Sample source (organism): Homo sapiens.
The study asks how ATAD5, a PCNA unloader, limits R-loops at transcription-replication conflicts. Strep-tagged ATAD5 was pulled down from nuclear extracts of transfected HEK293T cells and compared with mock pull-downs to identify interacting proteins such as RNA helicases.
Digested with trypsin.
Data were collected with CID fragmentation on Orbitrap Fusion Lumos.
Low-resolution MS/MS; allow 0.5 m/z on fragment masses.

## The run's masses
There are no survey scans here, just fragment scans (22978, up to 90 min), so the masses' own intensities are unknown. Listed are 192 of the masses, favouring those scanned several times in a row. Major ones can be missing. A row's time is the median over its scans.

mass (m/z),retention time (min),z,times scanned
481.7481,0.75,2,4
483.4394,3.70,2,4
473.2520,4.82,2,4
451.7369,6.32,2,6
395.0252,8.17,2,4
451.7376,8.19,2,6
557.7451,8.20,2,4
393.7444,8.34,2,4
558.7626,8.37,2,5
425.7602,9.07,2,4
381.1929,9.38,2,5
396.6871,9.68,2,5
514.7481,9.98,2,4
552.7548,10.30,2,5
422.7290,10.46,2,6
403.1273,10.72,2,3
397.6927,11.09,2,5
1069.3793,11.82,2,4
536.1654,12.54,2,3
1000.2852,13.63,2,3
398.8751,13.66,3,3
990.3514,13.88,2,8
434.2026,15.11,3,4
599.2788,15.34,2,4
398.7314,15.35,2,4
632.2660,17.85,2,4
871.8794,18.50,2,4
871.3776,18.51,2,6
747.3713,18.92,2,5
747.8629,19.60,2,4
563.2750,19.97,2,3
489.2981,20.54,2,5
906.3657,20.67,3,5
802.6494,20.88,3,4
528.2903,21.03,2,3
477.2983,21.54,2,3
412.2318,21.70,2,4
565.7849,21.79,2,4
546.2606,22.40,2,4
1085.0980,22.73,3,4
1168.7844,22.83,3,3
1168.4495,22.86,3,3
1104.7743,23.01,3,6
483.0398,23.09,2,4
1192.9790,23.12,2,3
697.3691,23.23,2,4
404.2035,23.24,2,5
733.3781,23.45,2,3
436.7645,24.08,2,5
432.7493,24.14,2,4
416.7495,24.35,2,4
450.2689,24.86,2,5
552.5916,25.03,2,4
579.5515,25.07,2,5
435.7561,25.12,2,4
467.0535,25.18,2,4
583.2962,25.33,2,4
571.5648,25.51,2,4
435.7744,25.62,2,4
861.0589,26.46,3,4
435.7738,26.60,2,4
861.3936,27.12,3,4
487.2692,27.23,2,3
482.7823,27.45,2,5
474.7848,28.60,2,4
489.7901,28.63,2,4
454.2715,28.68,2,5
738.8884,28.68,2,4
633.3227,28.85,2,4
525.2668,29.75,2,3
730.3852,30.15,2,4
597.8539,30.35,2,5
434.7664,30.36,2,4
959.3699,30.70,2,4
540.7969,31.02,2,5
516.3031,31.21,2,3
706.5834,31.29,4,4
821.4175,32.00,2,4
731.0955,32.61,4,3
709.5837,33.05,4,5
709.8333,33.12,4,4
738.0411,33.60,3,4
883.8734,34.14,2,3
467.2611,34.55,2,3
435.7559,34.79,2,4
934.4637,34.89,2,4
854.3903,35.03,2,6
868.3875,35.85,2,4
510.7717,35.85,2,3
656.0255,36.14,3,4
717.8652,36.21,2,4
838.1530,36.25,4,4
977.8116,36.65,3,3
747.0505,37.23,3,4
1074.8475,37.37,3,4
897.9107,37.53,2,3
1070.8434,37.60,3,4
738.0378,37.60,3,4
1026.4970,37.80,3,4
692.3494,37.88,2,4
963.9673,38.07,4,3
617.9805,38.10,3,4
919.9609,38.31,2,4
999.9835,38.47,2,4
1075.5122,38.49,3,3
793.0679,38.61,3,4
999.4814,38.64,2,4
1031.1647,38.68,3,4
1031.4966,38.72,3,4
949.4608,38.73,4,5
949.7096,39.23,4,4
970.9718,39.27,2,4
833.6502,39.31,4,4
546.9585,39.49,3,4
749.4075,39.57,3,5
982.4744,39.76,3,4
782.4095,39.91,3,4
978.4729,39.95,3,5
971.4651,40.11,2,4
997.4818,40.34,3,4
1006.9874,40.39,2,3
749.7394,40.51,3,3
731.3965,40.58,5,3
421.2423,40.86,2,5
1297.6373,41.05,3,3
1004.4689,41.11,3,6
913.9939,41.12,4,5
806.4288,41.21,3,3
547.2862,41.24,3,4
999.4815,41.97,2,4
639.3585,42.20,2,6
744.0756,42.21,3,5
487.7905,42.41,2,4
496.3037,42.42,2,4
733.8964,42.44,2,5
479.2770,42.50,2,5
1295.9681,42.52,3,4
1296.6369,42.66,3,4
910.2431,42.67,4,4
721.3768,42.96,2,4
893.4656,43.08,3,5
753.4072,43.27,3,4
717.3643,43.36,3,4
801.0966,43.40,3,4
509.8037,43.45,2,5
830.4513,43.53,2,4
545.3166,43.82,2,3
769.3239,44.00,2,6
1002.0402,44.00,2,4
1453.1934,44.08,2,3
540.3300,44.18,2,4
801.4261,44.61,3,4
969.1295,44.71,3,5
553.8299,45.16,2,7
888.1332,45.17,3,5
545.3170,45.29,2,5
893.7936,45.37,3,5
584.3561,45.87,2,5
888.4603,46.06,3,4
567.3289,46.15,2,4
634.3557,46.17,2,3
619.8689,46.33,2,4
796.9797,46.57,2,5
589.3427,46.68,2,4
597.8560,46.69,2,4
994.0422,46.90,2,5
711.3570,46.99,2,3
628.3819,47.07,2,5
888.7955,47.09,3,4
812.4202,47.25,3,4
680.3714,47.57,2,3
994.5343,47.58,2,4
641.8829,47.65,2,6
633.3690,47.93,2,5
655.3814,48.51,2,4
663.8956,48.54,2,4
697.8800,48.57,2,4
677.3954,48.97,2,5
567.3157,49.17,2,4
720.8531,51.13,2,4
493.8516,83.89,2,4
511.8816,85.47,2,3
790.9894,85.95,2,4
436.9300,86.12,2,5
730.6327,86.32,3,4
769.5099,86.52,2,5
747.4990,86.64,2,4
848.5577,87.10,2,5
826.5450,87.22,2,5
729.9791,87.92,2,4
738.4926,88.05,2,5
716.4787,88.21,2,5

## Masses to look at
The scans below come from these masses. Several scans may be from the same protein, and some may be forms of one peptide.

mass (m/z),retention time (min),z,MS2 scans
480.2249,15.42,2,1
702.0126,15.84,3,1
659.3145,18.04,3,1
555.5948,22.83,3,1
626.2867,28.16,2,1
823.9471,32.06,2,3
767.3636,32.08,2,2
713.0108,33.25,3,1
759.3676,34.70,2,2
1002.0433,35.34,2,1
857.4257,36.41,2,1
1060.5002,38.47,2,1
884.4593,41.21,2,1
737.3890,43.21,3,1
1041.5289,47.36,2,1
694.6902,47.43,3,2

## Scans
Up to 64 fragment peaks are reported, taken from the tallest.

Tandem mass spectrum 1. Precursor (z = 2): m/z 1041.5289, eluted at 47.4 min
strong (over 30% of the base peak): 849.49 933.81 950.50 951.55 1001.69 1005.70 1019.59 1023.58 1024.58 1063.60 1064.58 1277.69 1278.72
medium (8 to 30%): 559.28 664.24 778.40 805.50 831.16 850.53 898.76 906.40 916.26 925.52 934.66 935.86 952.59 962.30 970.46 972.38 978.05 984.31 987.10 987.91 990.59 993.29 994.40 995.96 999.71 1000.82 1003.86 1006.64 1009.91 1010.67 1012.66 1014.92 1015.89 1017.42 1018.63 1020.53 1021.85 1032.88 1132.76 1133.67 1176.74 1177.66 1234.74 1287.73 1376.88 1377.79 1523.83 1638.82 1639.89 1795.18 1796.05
Peak labels: 664.24 y5+ | 778.40 y6+ +N | 849.49 y7+ +A | 950.50 y8+ +T | 1063.60 y9+ +L | 1176.74 y10+ +L | 1277.69 y11+ +T | 1376.88 y12+ +V | 1523.83 y13+ +F | 1638.82 y14+ +D | 933.81 y16++ +VK | 559.28 b5+ | 805.50 b7+ +FV | 906.40 b8+ +T | 1019.59 b9+ +L | 1132.76 b10+ +L | 1001.69 b9-H2O+ | 1287.73 b12-NH3+ | 1032.88 precursor-H2O++ | 850.53 y7+ M+1 | 951.55 y8+ M+1 | 1020.53 b9+ M+1 | 1064.58 y9+ M+1 | 1133.67 b10+ M+1 | 1177.66 y10+ M+1 | 1278.72 y11+ M+1 | 1377.79 y12+ M+1 | 1639.89 y14+ M+1
Peptide candidates:
#1 TDVKDFVTLLTANTC(cam)DIR | very high
From: ATPase family AAA domain-containing protein 5 (ATAD5, Q96QE3)

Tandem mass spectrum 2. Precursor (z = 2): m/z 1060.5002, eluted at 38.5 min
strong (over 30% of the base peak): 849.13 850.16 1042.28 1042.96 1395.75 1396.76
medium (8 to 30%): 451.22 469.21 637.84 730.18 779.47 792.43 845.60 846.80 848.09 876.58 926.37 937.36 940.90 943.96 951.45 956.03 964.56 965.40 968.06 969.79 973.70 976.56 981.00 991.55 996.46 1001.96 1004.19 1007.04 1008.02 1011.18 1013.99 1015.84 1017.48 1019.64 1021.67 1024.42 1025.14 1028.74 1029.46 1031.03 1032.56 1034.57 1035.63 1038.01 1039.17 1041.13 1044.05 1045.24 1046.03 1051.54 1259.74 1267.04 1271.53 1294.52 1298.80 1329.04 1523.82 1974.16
Peak labels: 730.18 y6+ | 991.55 y8+ +FN | 1298.80 y10+ +C(cam)F | 1395.75 y11+ +P | 1523.82 y12+ +K | 976.56 y16++ | 469.21 b5+ | 451.22 b5-H2O+ | 964.56 b9-H2O+ | 1051.54 precursor-H2O++ | 1396.76 y11+ M+1
Peptide candidates:
#1 (pyro)-QGVNSQKPC(cam)FFNSYYIGK | high
From: ATPase family AAA domain-containing protein 5 (ATAD5, Q96QE3)

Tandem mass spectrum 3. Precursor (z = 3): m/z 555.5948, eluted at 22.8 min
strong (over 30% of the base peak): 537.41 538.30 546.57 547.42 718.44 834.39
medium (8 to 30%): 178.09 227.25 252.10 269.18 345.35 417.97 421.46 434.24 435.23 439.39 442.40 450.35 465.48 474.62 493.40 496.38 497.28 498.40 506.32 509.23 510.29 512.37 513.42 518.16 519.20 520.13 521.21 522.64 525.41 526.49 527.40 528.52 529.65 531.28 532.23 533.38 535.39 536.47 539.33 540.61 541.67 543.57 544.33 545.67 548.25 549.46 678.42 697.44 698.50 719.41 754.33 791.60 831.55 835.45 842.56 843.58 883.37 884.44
Peak labels: 531.28 y4+ | 834.39 y7+ +SSE | 417.97 y7++ | 718.44 b6+ | 831.55 b7+ +L | 719.41 b6+ M+1 | 835.45 y7+ M+1
Peptide candidates:
#1 (pyro)-QIEHQVLSSEC(cam)HSK | low
From: ATPase family AAA domain-containing protein 5 (ATAD5, Q96QE3), if the peptide is right

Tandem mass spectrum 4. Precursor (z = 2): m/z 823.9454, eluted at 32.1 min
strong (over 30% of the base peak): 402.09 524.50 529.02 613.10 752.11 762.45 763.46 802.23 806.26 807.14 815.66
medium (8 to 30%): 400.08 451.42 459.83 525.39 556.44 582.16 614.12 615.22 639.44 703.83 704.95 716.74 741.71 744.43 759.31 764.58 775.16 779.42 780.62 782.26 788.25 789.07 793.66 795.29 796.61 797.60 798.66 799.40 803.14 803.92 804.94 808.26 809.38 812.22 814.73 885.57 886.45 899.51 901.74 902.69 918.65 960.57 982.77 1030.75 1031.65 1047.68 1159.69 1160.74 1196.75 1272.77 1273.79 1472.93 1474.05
Peak labels: 451.42 y3+ +LYR | 762.45 y6+ +PLT | 918.65 y7+ +R | 459.83 y7++ | 1047.68 y8+ +E | 524.50 y8++ | 752.11 y13++ | 780.62 y14++ +G | 885.57 b9+ | 982.77 b10+ +P | 1196.75 b12+ +LT | 1472.93 b14+ +LY | 744.43 y6-H2O+ | 1030.75 y8-NH3+ | 1159.69 y9-NH3+ | 1272.77 y10-NH3+ | 763.46 y6+ M+1 | 886.45 b9+ M+1 | 1031.65 y8-NH3+ M+1 | 1160.74 y9-NH3+ M+1 | 1273.79 y10-NH3+ M+1 | 1474.05 b14+ M+1
Peptide candidates:
#1 SGGGVLEERPLTLYR | very high
From: ATPase family AAA domain-containing protein 5 (ATAD5, Q96QE3)

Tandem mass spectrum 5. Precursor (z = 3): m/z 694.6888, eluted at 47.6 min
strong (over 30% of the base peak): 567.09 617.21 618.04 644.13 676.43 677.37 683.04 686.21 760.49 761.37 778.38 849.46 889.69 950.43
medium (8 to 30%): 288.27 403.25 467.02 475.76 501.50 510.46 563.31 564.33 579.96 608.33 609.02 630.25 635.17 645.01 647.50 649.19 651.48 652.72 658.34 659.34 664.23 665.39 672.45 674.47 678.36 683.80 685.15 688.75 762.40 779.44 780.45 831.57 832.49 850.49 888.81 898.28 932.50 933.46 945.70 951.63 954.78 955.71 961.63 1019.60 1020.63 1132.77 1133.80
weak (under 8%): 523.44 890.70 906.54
The same neutral mass as scan 1, in a different charge state and at about the same time. Shared peaks include that scan's b8+, b9+, b10+, y5+, y6+, y7+ and y8+.
Peak labels: 288.27 y2+ +IR | 403.25 y3+ +D | 563.31 y4+ +C(cam) | 664.23 y5+ +T | 778.38 y6+ +N | 849.46 y7+ +A | 950.43 y8+ +T | 475.76 y8++ | 906.54 b8+ | 1019.60 b9+ +L | 510.46 b9++ | 1132.77 b10+ +L | 567.09 b10++ | 617.21 b11++ +T | 760.49 b14++ +ANT | 898.28 b16++ +C(cam)D | 954.78 b17++ +I | 932.50 y8-H2O+ | 523.44 y9-H2O++ | 501.50 b9-H2O++ | 608.33 b11-H2O++ | 644.13 b12-H2O++ | 945.70 b17-H2O++ | 933.46 y8-NH3+ or y16++ | 564.33 y4+ M+1 | 779.44 y6+ M+1 | 850.49 y7+ M+1 | 951.63 y8+ M+1 | 1020.63 b9+ M+1 | 1133.80 b10+ M+1
Peptide candidates:
#1 TDVKDFVTLLTANTC(cam)DIR | very high
From: ATPase family AAA domain-containing protein 5 (ATAD5, Q96QE3)

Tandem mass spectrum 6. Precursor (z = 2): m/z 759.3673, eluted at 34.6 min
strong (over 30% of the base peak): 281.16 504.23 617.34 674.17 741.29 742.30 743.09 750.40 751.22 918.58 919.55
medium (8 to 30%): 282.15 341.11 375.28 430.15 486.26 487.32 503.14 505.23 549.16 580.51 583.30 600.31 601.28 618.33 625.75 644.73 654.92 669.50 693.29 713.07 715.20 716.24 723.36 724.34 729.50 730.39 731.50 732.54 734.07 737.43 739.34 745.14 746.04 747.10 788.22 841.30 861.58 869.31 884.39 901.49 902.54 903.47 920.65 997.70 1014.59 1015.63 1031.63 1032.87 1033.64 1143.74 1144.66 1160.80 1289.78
Peak labels: 375.28 y3+ +NNK | 504.23 y4+ +E | 617.34 y5+ +L | 730.39 y6+ +L | 861.58 y7+ +M | 918.58 y8+ +G | 1031.63 y9+ +I | 1289.78 y11+ +EE | 487.32 b4+ | 600.31 b5+ +I | 901.49 b8+ +GML | 1014.59 b9+ +L | 486.26 y4-H2O+ | 341.11 b3-NH3+ | 583.30 b5-NH3+ | 884.39 b8-NH3+ | 750.40 precursor-H2O++ | 751.22 precursor-NH3++ | 505.23 y4+ M+1 | 601.28 b5+ M+1 | 618.33 y5+ M+1 | 919.55 y8+ M+1 | 1015.63 b9+ M+1
Peptide candidates:
#1 NNEEIGMLLENNK | very high
From: ATPase family AAA domain-containing protein 5 (ATAD5, Q96QE3)

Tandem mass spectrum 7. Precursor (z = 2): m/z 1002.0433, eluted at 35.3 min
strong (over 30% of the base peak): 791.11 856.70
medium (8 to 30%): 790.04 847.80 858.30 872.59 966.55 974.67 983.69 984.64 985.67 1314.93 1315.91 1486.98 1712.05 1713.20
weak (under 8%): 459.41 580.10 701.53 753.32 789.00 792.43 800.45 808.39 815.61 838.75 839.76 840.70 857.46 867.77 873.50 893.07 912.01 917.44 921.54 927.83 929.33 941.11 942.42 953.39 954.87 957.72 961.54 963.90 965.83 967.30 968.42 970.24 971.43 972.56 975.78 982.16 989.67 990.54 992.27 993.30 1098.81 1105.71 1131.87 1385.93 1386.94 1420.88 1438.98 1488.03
Peak labels: 459.41 y4+ | 701.53 y6+ +EL | 815.61 y7+ +N | 872.59 y8+ +G | 985.67 y9+ +I | 1098.81 y10+ +L | 1314.93 y12+ +SE | 1385.93 y13+ +A | 1486.98 y14+ +T | 1712.05 y16+ +PQ | 856.70 y16++ | 847.80 y16-H2O++ | 990.54 a9+ | 993.30 precursor-H2O++ | 873.50 y8+ M+1 | 1315.91 y12+ M+1 | 1386.94 y13+ M+1 | 1488.03 y14+ M+1 | 1713.20 y16+ M+1
Peptide candidates:
#1 YQPQTASELIGNELAIKK | very high
From: ATPase family AAA domain-containing protein 5 (ATAD5, Q96QE3)

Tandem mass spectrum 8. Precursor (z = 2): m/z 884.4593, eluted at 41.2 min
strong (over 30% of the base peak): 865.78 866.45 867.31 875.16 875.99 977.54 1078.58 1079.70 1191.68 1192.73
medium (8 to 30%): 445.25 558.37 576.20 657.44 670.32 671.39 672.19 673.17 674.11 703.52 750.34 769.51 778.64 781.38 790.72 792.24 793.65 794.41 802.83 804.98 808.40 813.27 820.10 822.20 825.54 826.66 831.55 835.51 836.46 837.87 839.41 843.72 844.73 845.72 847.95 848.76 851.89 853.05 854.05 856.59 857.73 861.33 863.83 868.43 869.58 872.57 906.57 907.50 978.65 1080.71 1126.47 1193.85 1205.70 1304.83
Peak labels: 906.57 y7+ | 977.54 y8+ +A | 1078.58 y9+ +T | 1191.68 y10+ +L | 1304.83 y11+ +L | 703.52 y12++ +T | 826.66 y14++ +FV | 576.20 b5+ | 861.33 b8+ +LTA | 445.25 b4-H2O+ | 558.37 b5-H2O+ | 671.39 b6-H2O+ | 875.16 precursor-H2O++ | 907.50 y7+ M+1 | 978.65 y8+ M+1 | 1079.70 y9+ M+1 | 1192.73 y10+ M+1
Peptide candidates:
#1 DFVTLLTANTC(cam)DIRK as its M+1 isotope | very high
From: ATPase family AAA domain-containing protein 5 (ATAD5, Q96QE3)

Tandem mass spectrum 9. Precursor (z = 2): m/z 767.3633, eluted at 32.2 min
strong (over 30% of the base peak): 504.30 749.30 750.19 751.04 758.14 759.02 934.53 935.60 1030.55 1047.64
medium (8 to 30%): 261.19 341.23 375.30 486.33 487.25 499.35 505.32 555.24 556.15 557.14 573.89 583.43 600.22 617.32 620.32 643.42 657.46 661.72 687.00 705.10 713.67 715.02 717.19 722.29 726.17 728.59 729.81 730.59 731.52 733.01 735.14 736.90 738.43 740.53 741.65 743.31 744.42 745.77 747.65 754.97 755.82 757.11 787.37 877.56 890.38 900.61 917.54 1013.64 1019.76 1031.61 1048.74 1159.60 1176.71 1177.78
Relative to scan 6, this peptide measures about 15.99 Da heavier. Recurring here: scan 6's b4+, y3+, y4+, y5+ and y6+. Shifted by that mass: that scan's b9+ to 1030.55, y7+ to 877.56, y8+ to 934.53, y9+ to 1047.64.
Peak labels: 261.19 y2+ +NK | 375.30 y3+ +N | 504.30 y4+ +E | 617.32 y5+ +L | 730.59 y6+ +L | 877.56 y7+ +M(ox) | 934.53 y8+ +G | 1047.64 y9+ +I | 1176.71 y10+ +E | 487.25 b4+ | 657.46 b6+ +IG | 1030.55 b9+ +M(ox)LL | 1159.60 b10+ +E | 486.33 y4-H2O+ | 341.23 b3-NH3+ | 787.37 b7-NH3+ | 917.54 b8+ or y8-NH3+ | 758.14 precursor-H2O++ | 505.32 y4+ M+1 | 935.60 y8+ M+1 | 1031.61 b9+ M+1 | 1048.74 y9+ M+1 | 1177.78 y10+ M+1
Peptide candidates:
#1 NNEEIGM(ox)LLENNK | very high
From: ATPase family AAA domain-containing protein 5 (ATAD5, Q96QE3)

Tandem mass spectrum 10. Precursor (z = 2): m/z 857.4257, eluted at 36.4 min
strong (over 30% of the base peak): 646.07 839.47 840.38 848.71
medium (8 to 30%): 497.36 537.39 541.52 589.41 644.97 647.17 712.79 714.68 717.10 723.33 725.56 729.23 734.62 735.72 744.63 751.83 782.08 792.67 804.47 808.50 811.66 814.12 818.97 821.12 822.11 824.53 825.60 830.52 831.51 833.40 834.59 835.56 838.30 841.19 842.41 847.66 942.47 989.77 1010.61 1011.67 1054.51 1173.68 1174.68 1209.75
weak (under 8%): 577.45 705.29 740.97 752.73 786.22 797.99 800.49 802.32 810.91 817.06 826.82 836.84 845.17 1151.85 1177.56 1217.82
Peak labels: 537.39 y4+ | 725.56 y6+ +ST | 824.53 y7+ +V | 1010.61 y9+ +N(deam)A | 1173.68 y10+ +Y | 822.11 y15++ | 541.52 b6+ | 1177.56 b12+ | 802.32 b8-NH3+ | 848.71 precursor-H2O++ | 1011.67 y9+ M+1 | 1174.68 y10+ M+1
Peptide candidates:
#1 AAALDVYN(deam)AVSTSFQR | high
From: ATPase family AAA domain-containing protein 5 (ATAD5, Q96QE3)

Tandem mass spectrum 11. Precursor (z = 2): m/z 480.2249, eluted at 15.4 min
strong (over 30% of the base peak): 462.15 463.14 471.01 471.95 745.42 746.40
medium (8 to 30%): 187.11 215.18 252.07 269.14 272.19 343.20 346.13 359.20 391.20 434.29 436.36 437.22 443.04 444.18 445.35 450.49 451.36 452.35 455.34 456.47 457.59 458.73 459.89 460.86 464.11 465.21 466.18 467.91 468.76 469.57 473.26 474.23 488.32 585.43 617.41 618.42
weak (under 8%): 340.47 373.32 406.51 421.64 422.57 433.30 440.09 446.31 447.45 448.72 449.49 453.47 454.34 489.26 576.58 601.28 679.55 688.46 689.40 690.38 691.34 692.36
Peak labels: 359.20 y3+ +PSR | 488.32 y4+ +E | 617.41 y5+ +E | 688.46 y6+ +A | 745.42 y7+ +G | 373.32 y7++ | 215.18 b2+ +DV | 272.19 b3+ +G | 343.20 b4+ +A | 601.28 b6+ +EE | 454.34 b5-H2O+ | 187.11 a2+ | 471.01 precursor-H2O++ | 489.26 y4+ M+1 | 618.42 y5+ M+1 | 746.40 y7+ M+1
Peptide candidates:
#1 DVGAEEPSR | very high
From: ATPase family AAA domain-containing protein 5 (ATAD5, Q96QE3)

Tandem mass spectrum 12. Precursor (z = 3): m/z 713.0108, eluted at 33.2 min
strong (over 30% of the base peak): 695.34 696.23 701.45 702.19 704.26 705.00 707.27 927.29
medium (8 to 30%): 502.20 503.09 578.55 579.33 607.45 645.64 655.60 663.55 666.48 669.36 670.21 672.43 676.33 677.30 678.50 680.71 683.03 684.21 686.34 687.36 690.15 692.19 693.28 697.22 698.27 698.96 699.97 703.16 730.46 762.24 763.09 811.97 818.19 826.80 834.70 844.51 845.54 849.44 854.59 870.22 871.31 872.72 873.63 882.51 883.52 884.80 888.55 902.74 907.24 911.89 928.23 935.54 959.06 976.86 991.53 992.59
Peak labels: 730.46 y6+ | 844.51 y7+ +N | 991.53 y8+ +F | 927.29 y15++ | 704.26 b12++ | 695.34 b12-H2O++ | 707.27 precursor-H2O+++ | 845.54 y7+ M+1
Peptide candidates:
#1 QGVNSQKPC(cam)FFNSYYIGK | very high
From: ATPase family AAA domain-containing protein 5 (ATAD5, Q96QE3)

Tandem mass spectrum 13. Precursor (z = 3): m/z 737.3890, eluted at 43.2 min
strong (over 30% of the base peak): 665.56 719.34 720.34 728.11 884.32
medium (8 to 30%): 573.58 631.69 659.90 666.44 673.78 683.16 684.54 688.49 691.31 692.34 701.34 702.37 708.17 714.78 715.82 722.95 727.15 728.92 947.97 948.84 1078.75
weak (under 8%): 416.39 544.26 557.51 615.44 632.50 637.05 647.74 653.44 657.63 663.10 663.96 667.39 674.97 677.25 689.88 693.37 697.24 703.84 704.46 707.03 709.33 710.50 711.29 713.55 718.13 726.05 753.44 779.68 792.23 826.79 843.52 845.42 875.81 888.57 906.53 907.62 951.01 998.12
Compared with scan 5, the neutral mass is about 128.10 Da heavier. Moved by the same mass: that scan's y2+ to 416.39 (y3+ here), y4+ to 691.31 (y5+ here), y8+ to 1078.75 (y9+ here).
Peak labels: 416.39 y3+ +IRK | 691.31 y5+ +C(cam)D | 1078.75 y9+ | 884.32 y15++ | 947.97 y16++ +K | 665.56 y17+++ +V | 701.34 b13-NH3++ or b13-H2O++
Peptide candidates:
#1 TDVKDFVTLLTANTC(cam)DIRK | high
From: ATPase family AAA domain-containing protein 5 (ATAD5, Q96QE3)

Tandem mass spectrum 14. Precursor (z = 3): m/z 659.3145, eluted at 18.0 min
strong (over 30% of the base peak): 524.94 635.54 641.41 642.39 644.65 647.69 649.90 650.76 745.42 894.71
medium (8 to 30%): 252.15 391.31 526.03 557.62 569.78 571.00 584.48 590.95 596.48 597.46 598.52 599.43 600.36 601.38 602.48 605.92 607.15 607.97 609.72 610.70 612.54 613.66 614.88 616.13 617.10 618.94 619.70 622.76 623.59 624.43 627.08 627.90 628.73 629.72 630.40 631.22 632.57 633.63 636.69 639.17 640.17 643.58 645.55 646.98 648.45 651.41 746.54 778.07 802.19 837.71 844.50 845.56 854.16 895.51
Peak labels: 745.42 y7+ | 844.50 y8+ +V | 802.19 y15++ | 837.71 y16++ +A | 894.71 y17++ +N | 644.65 b13++ | 746.54 y7+ M+1
Peptide candidates:
#1 STNATNSNVKDVGAEEPSR | high
From: ATPase family AAA domain-containing protein 5 (ATAD5, Q96QE3)

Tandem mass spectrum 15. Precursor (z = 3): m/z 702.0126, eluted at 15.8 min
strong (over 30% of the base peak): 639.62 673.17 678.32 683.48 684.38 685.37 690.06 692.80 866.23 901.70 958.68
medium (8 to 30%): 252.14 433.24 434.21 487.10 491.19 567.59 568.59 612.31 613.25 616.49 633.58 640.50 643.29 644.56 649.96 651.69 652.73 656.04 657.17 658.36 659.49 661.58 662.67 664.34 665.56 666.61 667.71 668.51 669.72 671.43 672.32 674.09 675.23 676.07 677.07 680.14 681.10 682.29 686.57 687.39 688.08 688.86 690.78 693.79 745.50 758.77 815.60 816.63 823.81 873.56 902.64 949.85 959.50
Compared with scan 14, the neutral mass is about 128.09 Da heavier. Shifted by that mass, divided by the ion's charge: scan 14's y7+ to 873.56 (y8+ here), y15++ to 866.23 (y16++ here), y17++ to 958.68 (y18++ here).
Peak labels: 745.50 y6+ | 873.56 y8+ +GA | 815.60 y15++ | 866.23 y16++ +T | 958.68 y18++ +NA | 639.62 y18+++ | 673.17 y19+++ +T | 487.10 y4+ or y9++ | 616.49 y5+ or b12++ | 901.70 y17++ or b18++
Peptide candidates:
#1 STNATNSNVKDVGAEEPSRK | very high
From: ATPase family AAA domain-containing protein 5 (ATAD5, Q96QE3)

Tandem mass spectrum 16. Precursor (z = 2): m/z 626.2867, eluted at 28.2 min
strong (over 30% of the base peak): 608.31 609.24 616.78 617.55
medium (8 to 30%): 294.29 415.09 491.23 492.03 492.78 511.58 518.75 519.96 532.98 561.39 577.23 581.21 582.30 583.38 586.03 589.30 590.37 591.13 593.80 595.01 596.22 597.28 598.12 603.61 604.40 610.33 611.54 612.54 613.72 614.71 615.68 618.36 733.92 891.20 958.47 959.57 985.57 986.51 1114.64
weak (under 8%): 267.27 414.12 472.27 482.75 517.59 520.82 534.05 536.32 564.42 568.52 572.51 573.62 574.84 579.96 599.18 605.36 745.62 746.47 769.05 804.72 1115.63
Peak labels: 294.29 y2+ +FK | 985.57 y9+ | 1114.64 y10+ +E | 267.27 b2+ +HE | 958.47 b9+ | 561.39 y5-H2O+ | 617.55 precursor-H2O++ | 959.57 b9+ M+1 | 986.51 y9+ M+1 | 1115.63 y10+ M+1
Peptide candidates:
#1 HEDFSGGIDFK | high
From: ATPase family AAA domain-containing protein 5 (ATAD5, Q96QE3)

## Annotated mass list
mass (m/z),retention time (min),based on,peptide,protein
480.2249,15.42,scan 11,DVGAEEPSR,ATAD5
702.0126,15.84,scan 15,STNATNSNVKDVGAEEPSRK,ATAD5
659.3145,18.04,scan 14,STNATNSNVKDVGAEEPSR,ATAD5
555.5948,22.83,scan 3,(pyro)-QIEHQVLSSEC(cam)HSK (uncertain),"ATAD5, if the peptide is right"
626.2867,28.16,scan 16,HEDFSGGIDFK,ATAD5
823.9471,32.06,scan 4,SGGGVLEERPLTLYR,ATAD5
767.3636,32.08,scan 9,NNEEIGM(ox)LLENNK,ATAD5
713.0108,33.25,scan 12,QGVNSQKPC(cam)FFNSYYIGK,ATAD5
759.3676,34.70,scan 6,NNEEIGMLLENNK,ATAD5
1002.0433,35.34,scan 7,YQPQTASELIGNELAIKK,ATAD5
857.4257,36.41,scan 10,AAALDVYN(deam)AVSTSFQR,ATAD5
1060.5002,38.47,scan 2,(pyro)-QGVNSQKPC(cam)FFNSYYIGK,ATAD5
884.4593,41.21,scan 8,DFVTLLTANTC(cam)DIRK as its M+1 isotope,ATAD5
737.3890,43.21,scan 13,TDVKDFVTLLTANTC(cam)DIRK,ATAD5
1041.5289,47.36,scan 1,TDVKDFVTLLTANTC(cam)DIR,ATAD5
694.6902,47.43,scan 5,TDVKDFVTLLTANTC(cam)DIR,ATAD5

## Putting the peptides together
- Scans 1, 2, 4, 5, 6, 7, 8, 9, 10, 11, 12, 13, 14, 15 and 16: 12 peptides of ATPase family AAA domain-containing protein 5 (ATAD5, Q96QE3). These scans cover residues 854-869, 1058-1075, 1103-1113, 1183-1200, 1249-1261, 1277-1296, 1377-1395 and 1406-1420 of its 1844 residues. Scan 3 may belong here too.